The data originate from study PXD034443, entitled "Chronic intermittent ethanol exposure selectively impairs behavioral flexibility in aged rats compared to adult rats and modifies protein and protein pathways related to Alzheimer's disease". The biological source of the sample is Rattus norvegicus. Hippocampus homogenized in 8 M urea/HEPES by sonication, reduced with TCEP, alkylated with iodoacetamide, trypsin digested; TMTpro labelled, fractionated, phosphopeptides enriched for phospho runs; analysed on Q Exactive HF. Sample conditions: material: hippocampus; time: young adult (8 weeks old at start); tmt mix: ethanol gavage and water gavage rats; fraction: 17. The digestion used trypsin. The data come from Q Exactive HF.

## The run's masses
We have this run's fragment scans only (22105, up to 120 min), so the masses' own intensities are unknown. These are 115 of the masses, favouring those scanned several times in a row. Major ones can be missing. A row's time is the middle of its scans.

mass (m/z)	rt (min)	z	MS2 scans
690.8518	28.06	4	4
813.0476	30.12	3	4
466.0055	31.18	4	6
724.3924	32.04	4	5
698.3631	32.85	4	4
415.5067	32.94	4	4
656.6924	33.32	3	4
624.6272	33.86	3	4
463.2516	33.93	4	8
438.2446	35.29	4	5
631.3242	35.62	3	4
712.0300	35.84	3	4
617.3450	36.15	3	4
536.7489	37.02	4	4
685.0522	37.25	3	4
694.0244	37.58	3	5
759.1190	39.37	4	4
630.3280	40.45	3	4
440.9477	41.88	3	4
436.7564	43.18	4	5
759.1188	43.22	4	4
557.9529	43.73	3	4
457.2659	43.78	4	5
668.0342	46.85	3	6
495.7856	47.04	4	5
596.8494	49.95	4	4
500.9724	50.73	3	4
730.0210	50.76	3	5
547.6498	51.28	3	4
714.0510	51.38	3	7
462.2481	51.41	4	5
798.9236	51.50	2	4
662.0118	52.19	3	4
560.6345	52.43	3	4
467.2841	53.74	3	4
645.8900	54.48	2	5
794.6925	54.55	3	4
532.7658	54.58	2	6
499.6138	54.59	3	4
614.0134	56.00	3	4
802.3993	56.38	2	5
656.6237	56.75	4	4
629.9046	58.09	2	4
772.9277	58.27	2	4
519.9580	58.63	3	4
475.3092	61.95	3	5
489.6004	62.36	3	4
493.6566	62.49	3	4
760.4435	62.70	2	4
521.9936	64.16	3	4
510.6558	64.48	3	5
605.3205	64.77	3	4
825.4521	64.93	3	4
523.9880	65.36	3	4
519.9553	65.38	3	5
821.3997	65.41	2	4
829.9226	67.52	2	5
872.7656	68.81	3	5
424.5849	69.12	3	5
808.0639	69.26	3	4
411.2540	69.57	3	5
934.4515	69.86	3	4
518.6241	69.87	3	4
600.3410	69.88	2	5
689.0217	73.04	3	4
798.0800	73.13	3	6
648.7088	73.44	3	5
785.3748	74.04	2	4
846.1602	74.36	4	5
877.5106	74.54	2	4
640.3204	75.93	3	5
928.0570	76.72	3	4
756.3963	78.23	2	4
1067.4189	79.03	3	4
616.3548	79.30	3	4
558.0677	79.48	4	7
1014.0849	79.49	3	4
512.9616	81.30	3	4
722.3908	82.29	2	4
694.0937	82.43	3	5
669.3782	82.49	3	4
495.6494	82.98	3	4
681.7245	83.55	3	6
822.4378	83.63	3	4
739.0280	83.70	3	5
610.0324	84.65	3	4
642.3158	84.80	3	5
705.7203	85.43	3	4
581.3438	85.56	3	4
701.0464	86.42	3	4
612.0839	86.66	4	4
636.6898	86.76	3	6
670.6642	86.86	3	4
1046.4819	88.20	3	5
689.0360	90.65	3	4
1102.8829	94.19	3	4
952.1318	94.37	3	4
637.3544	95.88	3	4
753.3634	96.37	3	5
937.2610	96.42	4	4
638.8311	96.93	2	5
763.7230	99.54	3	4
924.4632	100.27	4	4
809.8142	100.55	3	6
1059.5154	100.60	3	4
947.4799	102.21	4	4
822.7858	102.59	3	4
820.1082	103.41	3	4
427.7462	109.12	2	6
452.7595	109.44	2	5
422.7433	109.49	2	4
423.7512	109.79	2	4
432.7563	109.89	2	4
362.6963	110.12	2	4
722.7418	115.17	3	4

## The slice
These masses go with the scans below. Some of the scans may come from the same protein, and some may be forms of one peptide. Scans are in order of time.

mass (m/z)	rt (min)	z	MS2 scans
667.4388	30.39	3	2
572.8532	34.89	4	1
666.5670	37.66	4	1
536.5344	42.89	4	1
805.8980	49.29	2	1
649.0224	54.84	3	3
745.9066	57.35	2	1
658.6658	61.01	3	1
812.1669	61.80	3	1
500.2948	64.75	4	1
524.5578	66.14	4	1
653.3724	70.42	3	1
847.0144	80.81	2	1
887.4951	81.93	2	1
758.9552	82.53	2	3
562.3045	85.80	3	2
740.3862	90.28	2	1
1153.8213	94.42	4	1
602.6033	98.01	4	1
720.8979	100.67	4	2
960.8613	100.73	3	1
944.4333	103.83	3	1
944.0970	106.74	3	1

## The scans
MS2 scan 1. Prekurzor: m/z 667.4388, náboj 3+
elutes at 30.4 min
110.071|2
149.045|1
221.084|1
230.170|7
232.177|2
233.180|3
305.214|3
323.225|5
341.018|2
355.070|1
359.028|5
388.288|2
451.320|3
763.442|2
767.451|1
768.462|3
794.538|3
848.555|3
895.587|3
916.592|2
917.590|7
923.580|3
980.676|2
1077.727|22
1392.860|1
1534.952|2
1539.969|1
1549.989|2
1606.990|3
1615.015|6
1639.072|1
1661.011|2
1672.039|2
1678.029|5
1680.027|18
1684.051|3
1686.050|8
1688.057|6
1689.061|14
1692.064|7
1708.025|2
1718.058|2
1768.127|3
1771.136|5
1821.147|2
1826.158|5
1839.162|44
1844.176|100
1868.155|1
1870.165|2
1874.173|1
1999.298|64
Marked peaks: 451.320 (y1); 980.676 (y3); 1077.727 (y4); 1639.072 (y6); 794.538 (b2); 923.580 (b3); 1549.989 (b6); 895.587 (a3); 305.214 (whole tag)
Sequence: [TMTpro]-GK[TMTpro]EPPK[TMTpro]K[TMTpro]
Probability correct: 90%
Alternative assignments: n/a
From: Heterogeneous nuclear ribonucleoprotein D-like (Hnrnpdl, A0A0G2KAZ7)

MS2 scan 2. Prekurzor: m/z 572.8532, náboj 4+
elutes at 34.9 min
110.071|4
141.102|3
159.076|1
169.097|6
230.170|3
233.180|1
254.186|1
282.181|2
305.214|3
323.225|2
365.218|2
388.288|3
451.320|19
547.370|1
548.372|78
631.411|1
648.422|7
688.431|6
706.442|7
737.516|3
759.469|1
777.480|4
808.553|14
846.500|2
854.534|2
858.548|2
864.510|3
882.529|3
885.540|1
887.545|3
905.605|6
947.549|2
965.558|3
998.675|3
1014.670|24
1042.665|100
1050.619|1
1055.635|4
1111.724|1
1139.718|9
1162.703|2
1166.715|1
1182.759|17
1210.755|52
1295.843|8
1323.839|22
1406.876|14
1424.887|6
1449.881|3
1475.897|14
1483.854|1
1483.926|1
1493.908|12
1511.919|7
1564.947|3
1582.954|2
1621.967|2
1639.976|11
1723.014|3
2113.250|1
Marked peaks: 451.320 (y1); 548.372 (y2); 706.442 (y4); 777.480 (y5); 864.510 (y6); 965.558 (y7); 737.516 (b1); 808.553 (b2); 905.605 (b3); 1042.665 (b4); 1139.718 (b5); 1210.755 (b6); 1323.839 (b7); 1424.887 (b8); 1511.919 (b9); 1582.954 (b10); 1639.976 (b11); 631.411 (y3-H2O); 688.431 (y4-H2O); 759.469 (y5-H2O); 846.500 (y6-H2O); 947.549 (y7-H2O); 1406.876 (b8-H2O); 1493.908 (b9-H2O); 1564.947 (b10-H2O); 1621.967 (b11-H2O); 1723.014 (b12-H2O); 1014.670 (a4); 1111.724 (a5); 1182.759 (a6); 1295.843 (a7); 1483.926 (a9); 141.102 (int AP-CO); 159.076 (int SA); 169.097 (int AP); 282.181 (int PAI); 110.071 (imm H); 305.214 (whole tag)
Sequence: [TMTpro]-K[TMTpro]APHPAITSAGTPK[TMTpro]
Probability correct: 99%
Alternative assignments: n/a
From: Cyclin-dependent kinase 5 activator 1 (Cdk5r1, P61810)

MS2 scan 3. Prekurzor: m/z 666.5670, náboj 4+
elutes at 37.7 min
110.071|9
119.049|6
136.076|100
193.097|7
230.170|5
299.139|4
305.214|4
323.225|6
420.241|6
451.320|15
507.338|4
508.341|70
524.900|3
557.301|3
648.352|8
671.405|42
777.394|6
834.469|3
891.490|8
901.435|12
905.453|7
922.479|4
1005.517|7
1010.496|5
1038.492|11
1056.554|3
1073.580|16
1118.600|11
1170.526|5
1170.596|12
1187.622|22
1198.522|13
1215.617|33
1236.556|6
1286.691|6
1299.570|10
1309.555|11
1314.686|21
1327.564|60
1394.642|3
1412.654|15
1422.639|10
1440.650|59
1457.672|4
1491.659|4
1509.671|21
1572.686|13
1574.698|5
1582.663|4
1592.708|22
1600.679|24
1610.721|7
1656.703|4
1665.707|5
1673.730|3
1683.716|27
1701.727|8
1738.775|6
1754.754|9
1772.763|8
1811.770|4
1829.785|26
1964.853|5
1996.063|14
Marked peaks: 451.320 (y1); 508.341 (y2); 671.405 (y3); 834.469 (y4); 891.490 (y5); 420.241 (b1); 557.301 (b2); 901.435 (b6); 1038.492 (b7); 1198.522 (b8); 1327.564 (b9); 1440.650 (b10); 1600.679 (b11); 1701.727 (b12); 1772.763 (b13); 1829.785 (b14); 1309.555 (b9-H2O); 1422.639 (b10-H2O); 1582.663 (b11-H2O); 1683.716 (b12-H2O); 1754.754 (b13-H2O); 1811.770 (b14-H2O); 1010.496 (a7); 1170.526 (a8); 1299.570 (a9); 1412.654 (a10); 1572.686 (a11); 1673.730 (a12); 110.071 (imm H); 136.076 (imm Y); 305.214 (whole tag)
Sequence: [TMTpro]-DHTAGDHC[Carbamidomethyl]ELC[Carbamidomethyl]TAGYYGK[TMTpro]
Probability correct: 99%
Alternative assignments: n/a
From: Basement membrane-specific heparan sulfate proteoglycan core protein (Lama1, D4A409)

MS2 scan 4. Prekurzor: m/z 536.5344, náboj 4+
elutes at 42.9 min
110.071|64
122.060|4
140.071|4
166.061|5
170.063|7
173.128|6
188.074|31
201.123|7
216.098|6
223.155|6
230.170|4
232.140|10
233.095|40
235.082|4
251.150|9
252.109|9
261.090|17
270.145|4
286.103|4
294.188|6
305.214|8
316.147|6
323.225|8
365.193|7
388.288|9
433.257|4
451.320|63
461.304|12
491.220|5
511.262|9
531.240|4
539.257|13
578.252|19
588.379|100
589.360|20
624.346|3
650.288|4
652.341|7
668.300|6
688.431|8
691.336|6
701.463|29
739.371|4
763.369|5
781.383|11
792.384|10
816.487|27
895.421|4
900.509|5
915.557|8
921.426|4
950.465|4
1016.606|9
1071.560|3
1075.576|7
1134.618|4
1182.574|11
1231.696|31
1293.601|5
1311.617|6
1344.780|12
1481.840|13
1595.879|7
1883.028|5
Marked peaks: 451.320 (y1); 588.379 (y2); 701.463 (y3); 816.487 (y4); 915.557 (y5); 1016.606 (y6); 1231.696 (y8); 1344.780 (y9); 1481.840 (y10); 1595.879 (y11); 1883.028 (y14); 261.090 (b2); 233.095 (a2); 173.128 (int SI-CO); 201.123 (int SI); 216.098 (int SQ); 223.155 (int HI-CO); 251.150 (int HI); 252.109 (int NH); 365.193 (int INH); 110.071 (imm H); 305.214 (whole tag)
Sequence: MESSINHISQTVDIHK[TMTpro]
Probability correct: 99%
Alternative assignments: n/a
From: Abl interactor 1 (Abi1, Q9QZM5)

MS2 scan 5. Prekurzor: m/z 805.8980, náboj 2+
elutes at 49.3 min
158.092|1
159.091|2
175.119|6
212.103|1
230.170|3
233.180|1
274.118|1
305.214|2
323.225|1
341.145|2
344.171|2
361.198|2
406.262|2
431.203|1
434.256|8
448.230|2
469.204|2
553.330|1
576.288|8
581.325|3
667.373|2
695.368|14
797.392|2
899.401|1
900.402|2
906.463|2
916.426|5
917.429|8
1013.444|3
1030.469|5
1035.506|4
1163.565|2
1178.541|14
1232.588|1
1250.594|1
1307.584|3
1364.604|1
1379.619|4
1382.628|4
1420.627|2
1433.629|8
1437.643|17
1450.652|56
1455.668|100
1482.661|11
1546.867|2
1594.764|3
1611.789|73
Marked peaks: 175.119 (y1); 361.198 (y2); 448.230 (y3); 576.288 (y4); 916.426 (y7); 1030.469 (y8); 434.256 (b1); 581.325 (b2); 695.368 (b3); 906.463 (b5); 1035.506 (b6); 1163.565 (b7); 1250.594 (b8); 158.092 (y1-NH3); 344.171 (y2-NH3); 431.203 (y3-NH3); 899.401 (y7-NH3); 1013.444 (y8-NH3); 1232.588 (b8-H2O); 406.262 (a1); 553.330 (a2); 667.373 (a3); 341.145 (int PNE); 469.204 (int PNEQ); 159.091 (imm W); 305.214 (whole tag)
Sequence: [TMTpro]-EFNPNEQSWR
Probability correct: 99%
Alternative assignments: n/a
From: DnaJ (Hsp40) homolog, subfamily A, member 4 (Dnaja4, Q4QR73)

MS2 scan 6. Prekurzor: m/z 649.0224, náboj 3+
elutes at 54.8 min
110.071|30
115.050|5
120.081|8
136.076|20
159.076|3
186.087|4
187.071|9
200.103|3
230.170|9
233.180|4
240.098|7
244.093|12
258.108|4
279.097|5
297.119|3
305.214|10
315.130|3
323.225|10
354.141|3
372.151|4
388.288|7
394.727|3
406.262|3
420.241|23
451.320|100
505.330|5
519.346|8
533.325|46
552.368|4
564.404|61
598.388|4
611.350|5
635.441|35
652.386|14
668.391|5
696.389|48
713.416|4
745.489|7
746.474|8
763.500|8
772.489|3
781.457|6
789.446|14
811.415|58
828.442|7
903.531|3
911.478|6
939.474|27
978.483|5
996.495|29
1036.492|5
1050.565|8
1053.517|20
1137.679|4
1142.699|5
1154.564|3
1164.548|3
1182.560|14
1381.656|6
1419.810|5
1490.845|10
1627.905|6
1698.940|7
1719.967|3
Marked peaks: 451.320 (y1); 564.404 (y2); 635.441 (y3); 763.500 (y4); 420.241 (b1); 533.325 (b2); 696.389 (b3); 811.415 (b4); 939.474 (b5); 996.495 (b6); 1053.517 (b7); 1182.560 (b8); 1381.656 (b10); 745.489 (y4-H2O); 746.474 (y4-NH3); 978.483 (b6-H2O); 1036.492 (b7-NH3); 1164.548 (b8-H2O); 505.330 (a2); 668.391 (a3); 911.478 (a5); 1154.564 (a8); 115.050 (int GG); 159.076 (int GE-CO); 186.087 (int QG); 187.071 (int GE); 200.103 (int QA); 240.098 (int EQ-H2O); 244.093 (int DQ); 258.108 (int EQ); 279.097 (int YD); 297.119 (int GEQ-H2O); 315.130 (int GEQ); 372.151 (int QGGE); 136.076 (imm Y); 305.214 (whole tag)
Sequence: [TMTpro]-DIYDQGGEQAIK[TMTpro]
Probability correct: 99%
Alternative assignments: n/a
From: DnaJ (Hsp40) homolog, subfamily A, member 4 (Dnaja4, Q4QR73)

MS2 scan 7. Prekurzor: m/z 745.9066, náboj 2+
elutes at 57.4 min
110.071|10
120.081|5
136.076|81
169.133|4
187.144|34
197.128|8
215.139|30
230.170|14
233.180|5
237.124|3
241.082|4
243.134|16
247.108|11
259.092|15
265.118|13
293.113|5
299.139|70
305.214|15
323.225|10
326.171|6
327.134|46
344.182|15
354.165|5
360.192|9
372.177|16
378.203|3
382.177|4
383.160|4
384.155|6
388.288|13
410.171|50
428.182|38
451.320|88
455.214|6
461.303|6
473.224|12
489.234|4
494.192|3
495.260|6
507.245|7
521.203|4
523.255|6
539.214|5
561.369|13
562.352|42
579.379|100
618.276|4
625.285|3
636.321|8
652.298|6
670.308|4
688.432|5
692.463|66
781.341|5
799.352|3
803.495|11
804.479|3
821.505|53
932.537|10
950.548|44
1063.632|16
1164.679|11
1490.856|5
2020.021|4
Marked peaks: 451.320 (y1); 579.379 (y2); 692.463 (y3); 821.505 (y4); 950.548 (y5); 1063.632 (y6); 1164.679 (y7); 327.134 (b2); 428.182 (b3); 670.308 (b5); 799.352 (b6); 561.369 (y2-H2O); 562.352 (y2-NH3); 803.495 (y4-H2O); 804.479 (y4-NH3); 932.537 (y5-H2O); 410.171 (b3-H2O); 523.255 (b4-H2O); 652.298 (b5-H2O); 781.341 (b6-H2O); 299.139 (a2); 187.144 (int TL-CO); 197.128 (int TL-H2O); 215.139 (int TL); 237.124 (int YT-CO); 241.082 (int EE-H2O); 243.134 (int LE); 247.108 (int YT-H2O); 259.092 (int EE); 265.118 (int YT); 326.171 (int TLE-H2O); 344.182 (int TLE); 354.165 (int LEE-H2O); 360.192 (int YTL-H2O); 372.177 (int LEE); 378.203 (int YTL); 473.224 (int TLEE); 507.245 (int YTLE); 136.076 (imm Y); 305.214 (whole tag)
Sequence: YYTLEEIQK[TMTpro]
Probability correct: 99%
Alternative assignments: n/a
From: Cytochrome b5 (Cyb5a, P00173)

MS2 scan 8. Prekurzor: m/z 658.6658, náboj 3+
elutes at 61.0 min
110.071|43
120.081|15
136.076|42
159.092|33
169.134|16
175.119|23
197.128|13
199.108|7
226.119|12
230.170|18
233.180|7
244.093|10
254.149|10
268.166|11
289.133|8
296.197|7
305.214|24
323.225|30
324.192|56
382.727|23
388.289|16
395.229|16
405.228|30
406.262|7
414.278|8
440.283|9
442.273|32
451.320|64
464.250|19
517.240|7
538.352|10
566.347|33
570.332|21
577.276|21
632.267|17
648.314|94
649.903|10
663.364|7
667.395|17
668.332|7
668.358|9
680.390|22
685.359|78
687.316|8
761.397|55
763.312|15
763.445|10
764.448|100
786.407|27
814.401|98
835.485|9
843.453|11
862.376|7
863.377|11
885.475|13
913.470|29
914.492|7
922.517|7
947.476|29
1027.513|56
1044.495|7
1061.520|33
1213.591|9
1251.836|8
Marked peaks: 175.119 (y1); 405.228 (y3); 577.276 (y5); 648.314 (y6); 761.397 (y7); 947.476 (y8); 1061.520 (y9); 442.273 (b1); 570.332 (b2); 685.359 (b3); 814.401 (b4); 913.470 (b5); 1027.513 (b6); 1213.591 (b7); 289.133 (y2-NH3); 1044.495 (y9-NH3); 668.332 (b3-NH3); 414.278 (a1); 786.407 (a4); 885.475 (a5); 244.093 (int QD); 110.071 (imm H); 159.092 (imm W); 305.214 (whole tag)
Sequence: [TMTpro]-HQDEVNWIAGDVMR
Probability correct: 99%
Alternative assignments: n/a
From: Structural maintenance of chromosomes flexible hinge domain containing 1 (Smchd1, A0A8I6GAU4)

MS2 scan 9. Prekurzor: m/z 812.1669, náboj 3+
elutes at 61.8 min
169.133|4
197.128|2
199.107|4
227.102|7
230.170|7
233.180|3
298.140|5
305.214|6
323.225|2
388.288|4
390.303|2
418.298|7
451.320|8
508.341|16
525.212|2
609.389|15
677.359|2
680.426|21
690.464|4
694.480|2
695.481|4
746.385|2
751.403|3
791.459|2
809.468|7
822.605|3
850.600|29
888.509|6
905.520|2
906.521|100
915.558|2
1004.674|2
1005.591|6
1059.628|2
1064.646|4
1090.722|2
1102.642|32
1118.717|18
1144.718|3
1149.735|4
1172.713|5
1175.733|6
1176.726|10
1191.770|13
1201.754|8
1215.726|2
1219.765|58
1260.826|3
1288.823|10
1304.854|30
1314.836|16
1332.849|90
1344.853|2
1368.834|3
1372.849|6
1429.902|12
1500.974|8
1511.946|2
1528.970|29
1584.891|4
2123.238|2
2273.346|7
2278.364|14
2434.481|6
Marked peaks: 451.320 (y1); 508.341 (y2); 609.389 (y3); 680.426 (y4); 809.468 (y5); 906.521 (y6); 1005.591 (y7); 1102.642 (y8); 1215.726 (y9); 1584.891 (y13); 418.298 (b1); 850.600 (b2); 1004.674 (b4); 1118.717 (b5); 1219.765 (b6); 1332.849 (b7); 1429.902 (b8); 1528.970 (b9); 791.459 (y5-H2O); 888.509 (y6-H2O); 1201.754 (b6-H2O); 1314.836 (b7-H2O); 1511.946 (b9-NH3); 390.303 (a1); 822.605 (a2); 1090.722 (a5); 1191.770 (a6); 1304.854 (a7); 1500.974 (a9); 2434.481 (prec); 169.133 (int PV-CO); 197.128 (int PV); 199.107 (int PE-CO); 227.102 (int PE); 298.140 (int PEA); 305.214 (whole tag)
Sequence: [TMTpro]-LK[TMTpro]PGNTLPVPEATGK[TMTpro]
Probability correct: 99%
Alternative assignments: n/a
From: Amphoterin-induced protein 1 (Amigo1, Q80ZD7)

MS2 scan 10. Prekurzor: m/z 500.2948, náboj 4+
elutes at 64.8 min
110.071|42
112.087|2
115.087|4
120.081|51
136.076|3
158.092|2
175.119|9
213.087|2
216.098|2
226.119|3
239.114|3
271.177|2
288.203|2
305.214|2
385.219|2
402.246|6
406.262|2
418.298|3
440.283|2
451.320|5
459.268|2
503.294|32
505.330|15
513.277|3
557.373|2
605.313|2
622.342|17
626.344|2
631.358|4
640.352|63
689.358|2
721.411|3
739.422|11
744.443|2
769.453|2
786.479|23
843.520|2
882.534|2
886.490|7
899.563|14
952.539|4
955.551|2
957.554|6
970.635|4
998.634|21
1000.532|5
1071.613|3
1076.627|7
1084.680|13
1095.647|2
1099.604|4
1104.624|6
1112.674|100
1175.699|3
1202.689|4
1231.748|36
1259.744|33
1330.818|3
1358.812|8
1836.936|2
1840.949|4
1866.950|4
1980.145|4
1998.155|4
Marked peaks: 175.119 (y1); 288.203 (y2); 402.246 (y3); 503.294 (y4); 640.352 (y5); 739.422 (y6); 886.490 (y7); 1000.532 (y8); 1099.604 (y9); 418.298 (b1); 786.479 (b4); 899.563 (b5); 998.634 (b6); 1112.674 (b7); 1259.744 (b8); 1358.812 (b9); 158.092 (y1-NH3); 271.177 (y2-NH3); 385.219 (y3-NH3); 622.342 (y5-H2O); 721.411 (y6-H2O); 557.373 (b2-NH3); 769.453 (b4-NH3); 882.534 (b5-NH3); 1095.647 (b7-NH3); 970.635 (a6); 1084.680 (a7); 1231.748 (a8); 1330.818 (a9); 1998.155 (prec); 213.087 (int PD); 216.098 (int TN); 239.114 (int HT); 110.071 (imm H); 112.087 (imm R-NH3); 120.081 (imm F); 305.214 (whole tag)
Sequence: [TMTpro]-IRPDIVNFVHTNLR
Probability correct: 99%
Alternative assignments: n/a
From: Large ribosomal subunit protein uL4 (Rpl4, P50878)

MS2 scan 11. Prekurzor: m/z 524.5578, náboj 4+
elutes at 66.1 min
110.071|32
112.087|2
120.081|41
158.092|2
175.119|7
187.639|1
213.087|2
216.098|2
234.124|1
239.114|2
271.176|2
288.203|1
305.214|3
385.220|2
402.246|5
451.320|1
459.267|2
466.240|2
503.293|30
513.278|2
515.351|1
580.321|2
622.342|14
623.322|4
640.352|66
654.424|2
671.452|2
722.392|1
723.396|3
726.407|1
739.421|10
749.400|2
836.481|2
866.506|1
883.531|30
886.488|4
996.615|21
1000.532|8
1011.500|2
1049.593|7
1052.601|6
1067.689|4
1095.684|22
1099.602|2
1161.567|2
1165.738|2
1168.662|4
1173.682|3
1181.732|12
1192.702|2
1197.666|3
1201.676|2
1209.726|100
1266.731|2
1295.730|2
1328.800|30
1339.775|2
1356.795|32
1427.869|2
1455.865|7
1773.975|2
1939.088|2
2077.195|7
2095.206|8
Compared with scan 10, this peptide measures about 97.05 Da heavier. The peaks in common include that scan's y2, y3, y4, y5, y6, y7, y8 and y9. Shifted by that mass: scan 10's b1 to 515.351 (b2 here), b4 to 883.531 (b5 here), b5 to 996.615 (b6 here), b6 to 1095.684 (b7 here), b7 to 1209.726 (b8 here).
Marked peaks: 175.119 (y1); 288.203 (y2); 402.246 (y3); 503.293 (y4); 640.352 (y5); 739.421 (y6); 886.488 (y7); 1000.532 (y8); 1099.602 (y9); 515.351 (b2); 671.452 (b3); 883.531 (b5); 996.615 (b6); 1095.684 (b7); 1209.726 (b8); 1356.795 (b9); 1455.865 (b10); 158.092 (y1-NH3); 271.176 (y2-NH3); 385.220 (y3-NH3); 622.342 (y5-H2O); 623.322 (y5-NH3); 722.392 (y6-NH3); 654.424 (b3-NH3); 866.506 (b5-NH3); 1192.702 (b8-NH3); 1339.775 (b9-NH3); 1067.689 (a7); 1181.732 (a8); 1328.800 (a9); 1427.869 (a10); 2095.206 (prec); 213.087 (int PD); 216.098 (int TN); 239.114 (int HT); 466.240 (int HTNL); 110.071 (imm H); 112.087 (imm R-NH3); 120.081 (imm F); 305.214 (whole tag)
Sequence: [TMTpro]-PIRPDIVNFVHTNLR
Probability correct: 99%
Alternative assignments: n/a
From: Large ribosomal subunit protein uL4 (Rpl4, P50878)

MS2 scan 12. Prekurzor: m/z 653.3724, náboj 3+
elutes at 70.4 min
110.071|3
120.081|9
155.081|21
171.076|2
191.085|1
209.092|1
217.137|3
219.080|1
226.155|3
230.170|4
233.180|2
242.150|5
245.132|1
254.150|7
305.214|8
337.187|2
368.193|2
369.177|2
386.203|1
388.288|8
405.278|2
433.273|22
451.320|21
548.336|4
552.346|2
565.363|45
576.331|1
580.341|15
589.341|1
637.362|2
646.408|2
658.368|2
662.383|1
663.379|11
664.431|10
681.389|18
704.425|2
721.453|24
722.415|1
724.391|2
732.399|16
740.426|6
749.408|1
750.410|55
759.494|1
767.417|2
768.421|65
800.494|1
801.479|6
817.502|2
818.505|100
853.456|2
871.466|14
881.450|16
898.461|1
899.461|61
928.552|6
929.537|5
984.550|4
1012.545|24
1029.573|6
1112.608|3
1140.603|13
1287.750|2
Marked peaks: 451.320 (y1); 565.363 (y2); 664.431 (y3); 721.453 (y4); 818.505 (y5); 433.273 (b1); 580.341 (b2); 681.389 (b3); 768.421 (b4); 899.461 (b5); 1012.545 (b6); 1140.603 (b7); 548.336 (y2-NH3); 704.425 (y4-NH3); 801.479 (y5-NH3); 929.537 (y6-NH3); 663.379 (b3-H2O); 750.410 (b4-H2O); 881.450 (b5-H2O); 405.278 (a1); 552.346 (a2); 740.426 (a4); 871.466 (a5); 984.550 (a6); 1112.608 (a7); 155.081 (int PG); 191.085 (int SM-CO); 217.137 (int ML-CO); 219.080 (int SM); 242.150 (int LQ); 245.132 (int ML); 254.150 (int PGV); 368.193 (int PGVN); 120.081 (imm F); 305.214 (whole tag)
Sequence: [TMTpro]-QFTSMLQPGVNK[TMTpro]
Probability correct: 99%
Alternative assignments: n/a
From: Potassium/sodium hyperpolarization-activated cyclic nucleotide-gated channel 1 (Hcn1, Q9JKB0)

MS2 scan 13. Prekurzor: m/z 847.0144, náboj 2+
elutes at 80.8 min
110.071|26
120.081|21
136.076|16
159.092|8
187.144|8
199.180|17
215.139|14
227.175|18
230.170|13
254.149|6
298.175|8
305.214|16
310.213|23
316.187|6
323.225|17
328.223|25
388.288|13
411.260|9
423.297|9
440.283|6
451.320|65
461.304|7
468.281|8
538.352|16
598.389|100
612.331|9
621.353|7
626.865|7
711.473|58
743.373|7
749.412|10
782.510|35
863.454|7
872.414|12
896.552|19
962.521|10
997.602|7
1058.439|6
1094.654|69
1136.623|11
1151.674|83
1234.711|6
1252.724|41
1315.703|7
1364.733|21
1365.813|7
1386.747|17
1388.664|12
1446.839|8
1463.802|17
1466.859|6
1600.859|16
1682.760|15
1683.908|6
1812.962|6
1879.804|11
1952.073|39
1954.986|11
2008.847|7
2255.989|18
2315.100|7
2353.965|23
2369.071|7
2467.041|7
Marked peaks: 451.320 (y1); 598.389 (y2); 711.473 (y3); 782.510 (y4); 896.552 (y5); 997.602 (y6); 1094.654 (y7); 1151.674 (y8); 1252.724 (y9); 626.865 (y9^2); 1365.813 (y10); 1466.859 (y11); 227.175 (b2); 328.223 (b3); 1234.711 (y9-H2O); 310.213 (b3-H2O); 423.297 (b4-H2O); 199.180 (a2); 187.144 (int IT-CO); 215.139 (int IT); 298.175 (int TLT-H2O); 316.187 (int TLT); 120.081 (imm F); 305.214 (whole tag)
Sequence: IITLTGPTNAIFK[TMTpro]
Probability correct: 99%
Alternative assignments: n/a
From: Poly(rC) binding protein 1 (Pcbp1, A0A8I6AH91)

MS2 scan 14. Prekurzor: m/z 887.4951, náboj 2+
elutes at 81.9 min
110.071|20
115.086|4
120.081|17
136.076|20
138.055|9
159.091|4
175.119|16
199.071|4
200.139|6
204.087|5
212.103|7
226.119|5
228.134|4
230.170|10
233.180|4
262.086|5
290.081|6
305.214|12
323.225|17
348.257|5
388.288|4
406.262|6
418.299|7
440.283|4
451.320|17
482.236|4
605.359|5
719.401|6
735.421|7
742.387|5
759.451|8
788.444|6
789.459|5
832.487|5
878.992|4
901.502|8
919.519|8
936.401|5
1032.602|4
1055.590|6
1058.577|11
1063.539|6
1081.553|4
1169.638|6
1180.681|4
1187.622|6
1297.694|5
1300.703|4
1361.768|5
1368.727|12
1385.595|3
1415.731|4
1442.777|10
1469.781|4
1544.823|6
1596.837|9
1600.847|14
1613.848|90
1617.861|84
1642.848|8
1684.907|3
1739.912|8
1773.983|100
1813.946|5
Marked peaks: 175.119 (y1); 482.236 (y4); 742.387 (y6); 1055.590 (y9); 1169.638 (y10); 1297.694 (y11); 1368.727 (y12); 406.262 (b1); 605.359 (b3); 719.401 (b4); 832.487 (b5); 919.519 (b6); 1032.602 (b7); 901.502 (b6-H2O); 1773.983 (prec); 120.081 (imm F); 136.076 (imm Y); 305.214 (whole tag)
Sequence: [TMTpro]-TAQNLSIFLGSYR
Probability correct: 99%
Alternative assignments: n/a
From: Diaphanous-related formin 2 (Diaph2, A0A8I5ZUN2)

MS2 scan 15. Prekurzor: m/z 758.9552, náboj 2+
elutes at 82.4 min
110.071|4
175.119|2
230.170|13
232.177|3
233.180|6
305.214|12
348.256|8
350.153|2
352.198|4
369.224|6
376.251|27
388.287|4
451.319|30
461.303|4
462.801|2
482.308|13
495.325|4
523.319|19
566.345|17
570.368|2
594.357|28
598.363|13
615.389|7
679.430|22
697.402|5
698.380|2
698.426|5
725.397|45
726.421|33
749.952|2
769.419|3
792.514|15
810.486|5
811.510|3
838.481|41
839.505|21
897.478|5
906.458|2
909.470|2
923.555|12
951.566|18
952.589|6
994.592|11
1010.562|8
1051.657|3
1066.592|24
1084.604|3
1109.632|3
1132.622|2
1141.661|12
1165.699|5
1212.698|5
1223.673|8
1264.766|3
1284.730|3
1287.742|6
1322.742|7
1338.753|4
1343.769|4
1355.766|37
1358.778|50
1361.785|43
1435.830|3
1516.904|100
Marked peaks: 451.319 (y1); 566.345 (y2); 679.430 (y3); 792.514 (y4); 923.555 (y5); 994.592 (y6); 1141.661 (y7); 376.251 (b1); 523.319 (b2); 594.357 (b3); 725.397 (b4); 838.481 (b5); 951.566 (b6); 1066.592 (b7); 348.256 (a1); 495.325 (a2); 697.402 (a4); 810.486 (a5); 749.952 (prec-H2O^2); 1516.904 (prec); 350.153 (int FAM); 305.214 (whole tag)
Sequence: [TMTpro]-AFAMIIDK[TMTpro]
Probability correct: 99%
Alternative assignments: n/a
From: Poly(rC) binding protein 1 (Pcbp1, A0A8I6AH91)
Probable second peptide in the scan: [TMTpro]-VGHQLIVNVLQATDLPPR/3 at m/z 758.78, with 175.119 (y1); 369.224 (y3); 461.303 (b2); 482.308 (y4); 598.363 (b3); 698.380 (y6); 726.421 (b4); 769.419 (y7); 839.505 (b5); 897.478 (y8); 952.589 (b6); 1010.562 (y9); 1051.657 (b7); 1109.632 (y10); 1165.699 (b8); 1223.673 (y11); 1264.766 (b9); 1322.742 (y12); 1435.830 (y13)

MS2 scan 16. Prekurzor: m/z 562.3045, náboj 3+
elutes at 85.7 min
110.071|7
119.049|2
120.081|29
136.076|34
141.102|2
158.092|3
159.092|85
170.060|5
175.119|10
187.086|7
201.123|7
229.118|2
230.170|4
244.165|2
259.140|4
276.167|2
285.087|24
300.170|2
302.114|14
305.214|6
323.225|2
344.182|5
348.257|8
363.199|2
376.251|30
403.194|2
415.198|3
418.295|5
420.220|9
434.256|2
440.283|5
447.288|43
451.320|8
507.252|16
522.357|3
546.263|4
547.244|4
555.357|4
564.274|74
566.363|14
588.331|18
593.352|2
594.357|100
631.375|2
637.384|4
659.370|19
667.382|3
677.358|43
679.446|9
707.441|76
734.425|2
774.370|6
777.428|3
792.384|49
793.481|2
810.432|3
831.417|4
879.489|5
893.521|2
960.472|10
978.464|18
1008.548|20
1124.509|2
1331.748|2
Marked peaks: 175.119 (y1); 276.167 (y2); 363.199 (y3); 420.220 (y4); 507.252 (y5); 564.274 (y6); 677.358 (y7); 792.384 (y8); 978.464 (y9); 376.251 (b1); 447.288 (b2); 594.357 (b3); 707.441 (b4); 893.521 (b5); 1008.548 (b6); 158.092 (y1-NH3); 259.140 (y2-NH3); 403.194 (y4-NH3); 546.263 (y6-H2O); 547.244 (y6-NH3); 774.370 (y8-H2O); 348.257 (a1); 566.363 (a3); 679.446 (a4); 201.123 (int DL-CO); 229.118 (int DL); 300.170 (int LW); 302.114 (int WD); 415.198 (int LWD); 120.081 (imm F); 159.092 (imm W); 305.214 (whole tag)
Sequence: [TMTpro]-AAFLWDLGSGSTR
Probability correct: 99%
Alternative assignments: n/a
From: Basement membrane-specific heparan sulfate proteoglycan core protein (Lama1, D4A409)

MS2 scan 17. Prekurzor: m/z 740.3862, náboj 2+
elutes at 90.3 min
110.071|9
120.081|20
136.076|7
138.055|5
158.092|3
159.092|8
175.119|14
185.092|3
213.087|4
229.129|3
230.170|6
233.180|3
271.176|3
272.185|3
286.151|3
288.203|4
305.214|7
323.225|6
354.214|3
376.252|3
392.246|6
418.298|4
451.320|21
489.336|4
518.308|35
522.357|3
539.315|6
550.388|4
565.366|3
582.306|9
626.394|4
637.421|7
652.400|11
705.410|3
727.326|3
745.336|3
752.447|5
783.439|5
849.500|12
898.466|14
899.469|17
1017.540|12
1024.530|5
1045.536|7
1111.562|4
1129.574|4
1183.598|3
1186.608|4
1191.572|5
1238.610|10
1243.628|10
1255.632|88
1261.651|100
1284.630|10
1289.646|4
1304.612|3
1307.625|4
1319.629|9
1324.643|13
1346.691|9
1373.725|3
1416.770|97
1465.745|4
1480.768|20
Marked peaks: 175.119 (y1); 288.203 (y2); 582.306 (y4); 392.246 (b1); 539.315 (b2); 652.400 (b3); 783.439 (b4); 898.466 (b5); 1045.536 (b6); 158.092 (y1-NH3); 271.176 (y2-NH3); 518.308 (y4-CH4SO); 1024.530 (y8-CH4SO); 1017.540 (a6); 120.081 (imm F); 305.214 (whole tag)
Sequence: [TMTpro]-SFLMDFM[Oxidation]LR
Probability correct: 90%
Alternative assignments: n/a
From: Atlastin-1 (Atl1, Q6PST4)

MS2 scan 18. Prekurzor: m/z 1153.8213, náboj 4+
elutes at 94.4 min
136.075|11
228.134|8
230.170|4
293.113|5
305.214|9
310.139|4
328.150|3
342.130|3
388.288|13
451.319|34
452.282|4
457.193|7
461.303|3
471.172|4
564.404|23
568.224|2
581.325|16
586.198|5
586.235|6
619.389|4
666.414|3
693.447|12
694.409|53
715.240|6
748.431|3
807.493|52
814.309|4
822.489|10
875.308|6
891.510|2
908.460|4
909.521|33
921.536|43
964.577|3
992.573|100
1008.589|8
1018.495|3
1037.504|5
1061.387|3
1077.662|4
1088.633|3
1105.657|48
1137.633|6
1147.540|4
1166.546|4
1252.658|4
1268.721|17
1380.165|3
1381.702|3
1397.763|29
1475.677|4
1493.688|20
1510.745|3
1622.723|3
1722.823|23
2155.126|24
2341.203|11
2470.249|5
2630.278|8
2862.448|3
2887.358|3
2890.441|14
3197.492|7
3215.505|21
Marked peaks: 451.319 (y1); 564.404 (y2); 693.447 (y3); 822.489 (y4); 909.521 (y5); 1008.589 (y6); 1137.633 (y7); 1252.658 (y8); 1381.702 (y9); 1510.745 (y10); 1722.823 (y12); 2155.126 (y13); 2341.203 (y14); 2470.249 (y15); 2630.278 (y16); 1380.165 (y17^2); 3215.505 (y21); 452.282 (b1); 581.325 (b2); 694.409 (b3); 807.493 (b4); 921.536 (b5); 992.573 (b6); 1105.657 (b7); 1268.721 (b8); 1397.763 (b9); 2890.441 (b18); 891.510 (y5-H2O); 3197.492 (y21-H2O); 1088.633 (b7-NH3); 666.414 (a3); 964.577 (a6); 1077.662 (a7); 2862.448 (a18); 228.134 (int IN); 293.113 (int YE); 310.139 (int EPT-H2O); 328.150 (int EPT); 342.130 (int PDE); 457.193 (int EPTE); 471.172 (int PDEE); 586.198 (int PDEED); 586.235 (int PTEEE); 619.389 (int WK[TMTpro]); 715.240 (int PDEEDE); 748.431 (int EWK[TMTpro]); 908.460 (int C[Carbamidomethyl]EWK[TMTpro]); 136.075 (imm Y); 305.214 (whole tag)
Sequence: [TMTpro]-FEIINAIYEPTEEEC[Carbamidomethyl]EWK[TMTpro]PDEEDEVSEELK[TMTpro]
Probability correct: 99%
Alternative assignments: n/a
From: Nucleosome assembly protein 1-like 1 (Nap1l1, Q9Z2G8)

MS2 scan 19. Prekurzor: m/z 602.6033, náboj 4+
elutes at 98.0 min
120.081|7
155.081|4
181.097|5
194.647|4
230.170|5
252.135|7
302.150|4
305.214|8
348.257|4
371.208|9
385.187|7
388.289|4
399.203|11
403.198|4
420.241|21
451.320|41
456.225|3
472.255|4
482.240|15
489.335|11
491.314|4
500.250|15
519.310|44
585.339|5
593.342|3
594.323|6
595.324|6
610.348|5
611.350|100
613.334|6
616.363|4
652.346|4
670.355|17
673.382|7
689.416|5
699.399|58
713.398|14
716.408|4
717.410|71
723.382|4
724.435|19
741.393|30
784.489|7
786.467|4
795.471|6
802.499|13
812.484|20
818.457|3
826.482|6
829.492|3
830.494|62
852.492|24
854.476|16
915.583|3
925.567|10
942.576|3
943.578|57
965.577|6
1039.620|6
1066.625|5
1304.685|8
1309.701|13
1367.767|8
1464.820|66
Marked peaks: 451.320 (y1); 611.350 (y2); 724.435 (y3); 795.471 (y4); 852.492 (y5); 965.577 (y6); 1066.625 (y7); 1367.767 (y10); 1464.820 (y11); 420.241 (b1); 519.310 (b2); 616.363 (b3); 717.410 (b4); 830.494 (b5); 943.578 (b6); 593.342 (y2-H2O); 594.323 (y2-NH3); 699.399 (b4-H2O); 812.484 (b5-H2O); 925.567 (b6-H2O); 491.314 (a2); 689.416 (a4); 802.499 (a5); 915.583 (a6); 155.081 (int PG); 252.135 (int PPG); 302.150 (int PGF); 399.203 (int PPGF); 403.198 (int PGFT); 500.250 (int PPGFT); 613.334 (int PPGFTI); 120.081 (imm F); 305.214 (whole tag)
Sequence: [TMTpro]-DVPTILPPGFTIGAIC[Carbamidomethyl]K[TMTpro]
Probability correct: 99%
Alternative assignments: n/a
From: Porphobilinogen deaminase (Hmbs, P19356)

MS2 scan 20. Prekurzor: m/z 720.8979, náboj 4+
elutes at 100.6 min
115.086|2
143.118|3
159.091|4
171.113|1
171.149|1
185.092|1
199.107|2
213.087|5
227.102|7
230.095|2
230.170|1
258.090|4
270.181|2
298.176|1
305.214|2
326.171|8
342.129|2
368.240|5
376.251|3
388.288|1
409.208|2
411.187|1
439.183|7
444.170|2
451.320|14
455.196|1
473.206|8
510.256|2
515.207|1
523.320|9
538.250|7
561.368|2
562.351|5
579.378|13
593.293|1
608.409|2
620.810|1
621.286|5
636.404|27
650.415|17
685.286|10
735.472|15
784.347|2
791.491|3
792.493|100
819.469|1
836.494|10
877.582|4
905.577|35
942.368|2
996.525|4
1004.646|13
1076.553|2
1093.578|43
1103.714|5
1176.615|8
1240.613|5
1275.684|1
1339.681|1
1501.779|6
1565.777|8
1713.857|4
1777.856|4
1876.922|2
Marked peaks: 451.320 (y1); 579.378 (y2); 650.415 (y3); 836.494 (y4); 996.525 (y5); 1093.578 (y6); 1240.613 (y7); 620.810 (y7^2); 1339.681 (y8); 1565.777 (y10); 1777.856 (y12); 1876.922 (y13); 376.251 (b1); 523.320 (b2); 636.404 (b3); 735.472 (b4); 792.493 (b5); 905.577 (b6); 1004.646 (b7); 1103.714 (b8); 561.368 (y2-H2O); 562.351 (y2-NH3); 819.469 (y4-NH3); 1076.553 (y6-NH3); 1176.615 (y7-CH4SO); 1275.684 (y8-CH4SO); 1501.779 (y10-CH4SO); 1713.857 (y12-CH4SO); 608.409 (a3); 877.582 (a6); 143.118 (int GI-CO); 171.113 (int GI); 185.092 (int PD-CO); 199.107 (int PE-CO); 213.087 (int PD); 227.102 (int PE); 230.095 (int PC[Carbamidomethyl]-CO); 258.090 (int PC[Carbamidomethyl]); 270.181 (int LVG); 326.171 (int PEV); 342.129 (int DPE); 409.208 (int VPDP); 439.183 (int PDPE); 444.170 (int PC[Carbamidomethyl]W); 473.206 (int PEVM[Oxidation]); 515.207 (int PC[Carbamidomethyl]WA); 538.250 (int PDPEV); 685.286 (int PDPEVM[Oxidation]); 159.091 (imm W); 305.214 (whole tag)
Sequence: [TMTpro]-AFLVGIVVPDPEVM[Oxidation]PC[Carbamidomethyl]WAQK[TMTpro]
Probability correct: 99%
Alternative assignments: n/a
From: Long-chain-fatty-acid--CoA ligase 6 (Acsl6, P33124)

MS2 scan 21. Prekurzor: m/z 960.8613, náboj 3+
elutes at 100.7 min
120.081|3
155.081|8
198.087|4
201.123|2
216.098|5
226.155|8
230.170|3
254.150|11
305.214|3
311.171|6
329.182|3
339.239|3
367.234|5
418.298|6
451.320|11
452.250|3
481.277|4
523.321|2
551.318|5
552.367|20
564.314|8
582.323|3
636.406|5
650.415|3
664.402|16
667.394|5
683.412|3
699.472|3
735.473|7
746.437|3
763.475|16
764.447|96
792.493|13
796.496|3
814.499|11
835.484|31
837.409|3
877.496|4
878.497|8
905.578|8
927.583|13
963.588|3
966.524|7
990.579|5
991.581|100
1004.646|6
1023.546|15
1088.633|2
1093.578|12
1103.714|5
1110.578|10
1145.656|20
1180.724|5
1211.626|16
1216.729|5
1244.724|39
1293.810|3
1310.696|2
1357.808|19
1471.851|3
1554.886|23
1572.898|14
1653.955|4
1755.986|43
Same neutral mass as scan 20, in a different charge state and at about the same time. Recurring here: scan 20's b4, b5, b6, b7, b8, y1, y3 and y6.
Marked peaks: 451.320 (y1); 650.415 (y3); 1093.578 (y6); 523.321 (b2); 636.406 (b3); 735.473 (b4); 792.493 (b5); 905.578 (b6); 1004.646 (b7); 1103.714 (b8); 120.081 (imm F); 305.214 (whole tag)
Sequence: [TMTpro]-AFLVGIVVPDPEVM[Oxidation]PC[Carbamidomethyl]WAQK[TMTpro]
Probability correct: 90%
Alternative assignments: n/a
From: Long-chain-fatty-acid--CoA ligase 6 (Acsl6, P33124)

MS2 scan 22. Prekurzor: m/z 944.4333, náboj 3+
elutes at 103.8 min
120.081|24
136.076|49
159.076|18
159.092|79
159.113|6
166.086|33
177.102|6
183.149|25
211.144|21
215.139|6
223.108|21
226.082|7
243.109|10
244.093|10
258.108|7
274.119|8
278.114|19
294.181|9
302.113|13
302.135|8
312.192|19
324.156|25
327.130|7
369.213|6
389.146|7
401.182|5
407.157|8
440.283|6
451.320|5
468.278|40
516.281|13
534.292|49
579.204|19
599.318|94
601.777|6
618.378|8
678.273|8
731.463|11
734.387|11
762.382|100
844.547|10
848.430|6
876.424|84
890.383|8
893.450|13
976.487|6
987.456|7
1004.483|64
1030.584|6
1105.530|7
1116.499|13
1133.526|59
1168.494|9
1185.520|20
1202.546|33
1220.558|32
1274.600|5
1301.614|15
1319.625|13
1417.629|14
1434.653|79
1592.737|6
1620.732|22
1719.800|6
Marked peaks: 166.086 (y1); 223.108 (y2); 324.156 (y3); 534.292 (y5); 468.278 (b1); 599.318 (b2); 762.382 (b3); 876.424 (b4); 1004.483 (b5); 1133.526 (b6); 1220.558 (b7); 1319.625 (b8); 1434.653 (b9); 1620.732 (b10); 1719.800 (b11); 516.281 (y5-H2O); 987.456 (b5-NH3); 1116.499 (b6-NH3); 1202.546 (b7-H2O); 1301.614 (b8-H2O); 1417.629 (b9-NH3); 440.283 (a1); 734.387 (a3); 848.430 (a4); 976.487 (a5); 1105.530 (a6); 1592.737 (a10); 159.076 (int TG); 183.149 (int PL-CO); 211.144 (int PL); 215.139 (int LT); 226.082 (int NE-H2O); 243.109 (int NQ); 244.093 (int NE); 258.108 (int QE); 274.119 (int DW-CO); 278.114 (int YN); 294.181 (int PLT-H2O); 302.113 (int DW); 302.135 (int SVD); 312.192 (int PLT); 369.213 (int PLTG); 389.146 (int YNE-H2O); 401.182 (int VDW); 407.157 (int YNE); 120.081 (imm F); 136.076 (imm Y); 159.092 (imm W)
Sequence: [TMTpro]-YMYNQESVDWVGDYNEPLTGF
Probability correct: 99%
Alternative assignments: n/a
From: Atlastin-1 (Atl1, Q6PST4)

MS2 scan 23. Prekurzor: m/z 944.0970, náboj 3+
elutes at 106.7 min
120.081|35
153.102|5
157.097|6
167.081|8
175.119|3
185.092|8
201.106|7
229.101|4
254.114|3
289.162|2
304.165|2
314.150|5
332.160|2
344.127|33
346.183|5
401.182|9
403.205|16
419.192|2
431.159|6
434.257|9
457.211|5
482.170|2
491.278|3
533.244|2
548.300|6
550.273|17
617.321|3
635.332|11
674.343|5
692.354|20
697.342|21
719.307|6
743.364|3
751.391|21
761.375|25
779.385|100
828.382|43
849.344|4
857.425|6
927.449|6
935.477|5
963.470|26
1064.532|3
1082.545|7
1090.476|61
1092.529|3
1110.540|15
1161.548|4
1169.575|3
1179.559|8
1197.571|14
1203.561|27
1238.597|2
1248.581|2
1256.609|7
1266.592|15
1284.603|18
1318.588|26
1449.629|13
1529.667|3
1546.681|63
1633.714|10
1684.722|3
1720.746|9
Marked peaks: 175.119 (y1); 289.162 (y3); 346.183 (y4); 403.205 (y5); 550.273 (y6); 697.342 (y7); 828.382 (y8); 1090.476 (y10); 1203.561 (y11); 1318.588 (y12); 1449.629 (y13); 1546.681 (y14); 1633.714 (y15); 1720.746 (y16); 434.257 (b1); 491.278 (b2); 548.300 (b3); 635.332 (b4); 692.354 (b5); 779.385 (b6); 963.470 (b8); 1110.540 (b9); 1197.571 (b10); 1284.603 (b11); 533.244 (y6-NH3); 1529.667 (y14-NH3); 617.321 (b4-H2O); 674.343 (b5-H2O); 761.375 (b6-H2O); 1092.529 (b9-H2O); 1179.559 (b10-H2O); 1266.592 (b11-H2O); 751.391 (a6); 935.477 (a8); 1082.545 (a9); 1169.575 (a10); 1256.609 (a11); 157.097 (int SP-CO); 167.081 (int SP-H2O); 185.092 (int SP); 201.106 (int PM-CO); 229.101 (int PM); 314.150 (int PSF-H2O); 332.160 (int PSF); 344.127 (int PMD); 419.192 (int SPSF); 431.159 (int SPMD); 457.211 (int PMDI); 719.307 (int PMDIFD); 120.081 (imm F)
Sequence: [TMTpro]-EGGSGSPSFSSPMDIFDMFFGGGGR
Probability correct: 99%
Alternative assignments: n/a
From: DnaJ (Hsp40) homolog, subfamily A, member 4 (Dnaja4, Q4QR73)

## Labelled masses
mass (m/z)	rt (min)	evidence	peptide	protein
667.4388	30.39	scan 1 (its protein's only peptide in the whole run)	[TMTpro]-GK[TMTpro]EPPK[TMTpro]K[TMTpro]	Hnrnpdl (rests on one peptide)
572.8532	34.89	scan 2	[TMTpro]-K[TMTpro]APHPAITSAGTPK[TMTpro]	Cdk5r1
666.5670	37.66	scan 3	[TMTpro]-DHTAGDHC[Carbamidomethyl]ELC[Carbamidomethyl]TAGYYGK[TMTpro]	Lama1
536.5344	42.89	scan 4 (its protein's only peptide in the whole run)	MESSINHISQTVDIHK[TMTpro]	Abi1 (rests on one peptide)
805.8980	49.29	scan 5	[TMTpro]-EFNPNEQSWR	Dnaja4
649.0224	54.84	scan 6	[TMTpro]-DIYDQGGEQAIK[TMTpro]	Dnaja4
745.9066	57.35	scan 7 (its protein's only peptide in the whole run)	YYTLEEIQK[TMTpro]	Cyb5a (rests on one peptide)
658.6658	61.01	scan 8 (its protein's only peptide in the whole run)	[TMTpro]-HQDEVNWIAGDVMR	Smchd1 (rests on one peptide)
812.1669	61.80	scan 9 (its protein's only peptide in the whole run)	[TMTpro]-LK[TMTpro]PGNTLPVPEATGK[TMTpro]	Amigo1 (rests on one peptide)
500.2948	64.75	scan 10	[TMTpro]-IRPDIVNFVHTNLR	Rpl4
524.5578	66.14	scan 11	[TMTpro]-PIRPDIVNFVHTNLR	Rpl4
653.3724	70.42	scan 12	[TMTpro]-QFTSMLQPGVNK[TMTpro]	Hcn1
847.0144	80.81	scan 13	IITLTGPTNAIFK[TMTpro]	Pcbp1
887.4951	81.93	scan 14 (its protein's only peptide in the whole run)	[TMTpro]-TAQNLSIFLGSYR	Diaph2 (rests on one peptide)
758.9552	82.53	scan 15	[TMTpro]-AFAMIIDK[TMTpro]	Pcbp1
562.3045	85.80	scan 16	[TMTpro]-AAFLWDLGSGSTR	Lama1
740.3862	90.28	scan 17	[TMTpro]-SFLMDFM[Oxidation]LR	Atl1
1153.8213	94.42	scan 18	[TMTpro]-FEIINAIYEPTEEEC[Carbamidomethyl]EWK[TMTpro]PDEEDEVSEELK[TMTpro]	Nap1l1
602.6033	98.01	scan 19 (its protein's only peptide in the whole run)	[TMTpro]-DVPTILPPGFTIGAIC[Carbamidomethyl]K[TMTpro]	Hmbs (rests on one peptide)
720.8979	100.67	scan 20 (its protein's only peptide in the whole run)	[TMTpro]-AFLVGIVVPDPEVM[Oxidation]PC[Carbamidomethyl]WAQK[TMTpro]	Acsl6 (rests on one peptide)
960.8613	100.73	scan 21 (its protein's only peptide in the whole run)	[TMTpro]-AFLVGIVVPDPEVM[Oxidation]PC[Carbamidomethyl]WAQK[TMTpro]	Acsl6 (rests on one peptide)
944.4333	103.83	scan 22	[TMTpro]-YMYNQESVDWVGDYNEPLTGF	Atl1
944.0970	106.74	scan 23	[TMTpro]-EGGSGSPSFSSPMDIFDMFFGGGGR	Dnaja4

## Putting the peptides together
- Scans 3 and 16: 2 peptides of Basement membrane-specific heparan sulfate proteoglycan core protein (Lama1, D4A409). These scans cover residues 1431-1448 and 2183-2195 of its 3083 residues.
- Scans 5, 6 and 23: 3 peptides of DnaJ (Hsp40) homolog, subfamily A, member 4 (Dnaja4, Q4QR73). These scans cover residues 220-256 and 524-533 of its 555 residues.
- Scans 10 and 11: 2 peptides of Large ribosomal subunit protein uL4 (Rpl4, P50878). These scans cover residues 31-45 of its 421 residues.
- Scans 13 and 15: 2 peptides of Poly(rC) binding protein 1 (Pcbp1, A0A8I6AH91). These scans cover residues 58-78 of its 356 residues.
- Scans 17 and 22: 2 peptides of Atlastin-1 (Atl1, Q6PST4). These scans cover residues 81-110 of its 558 residues.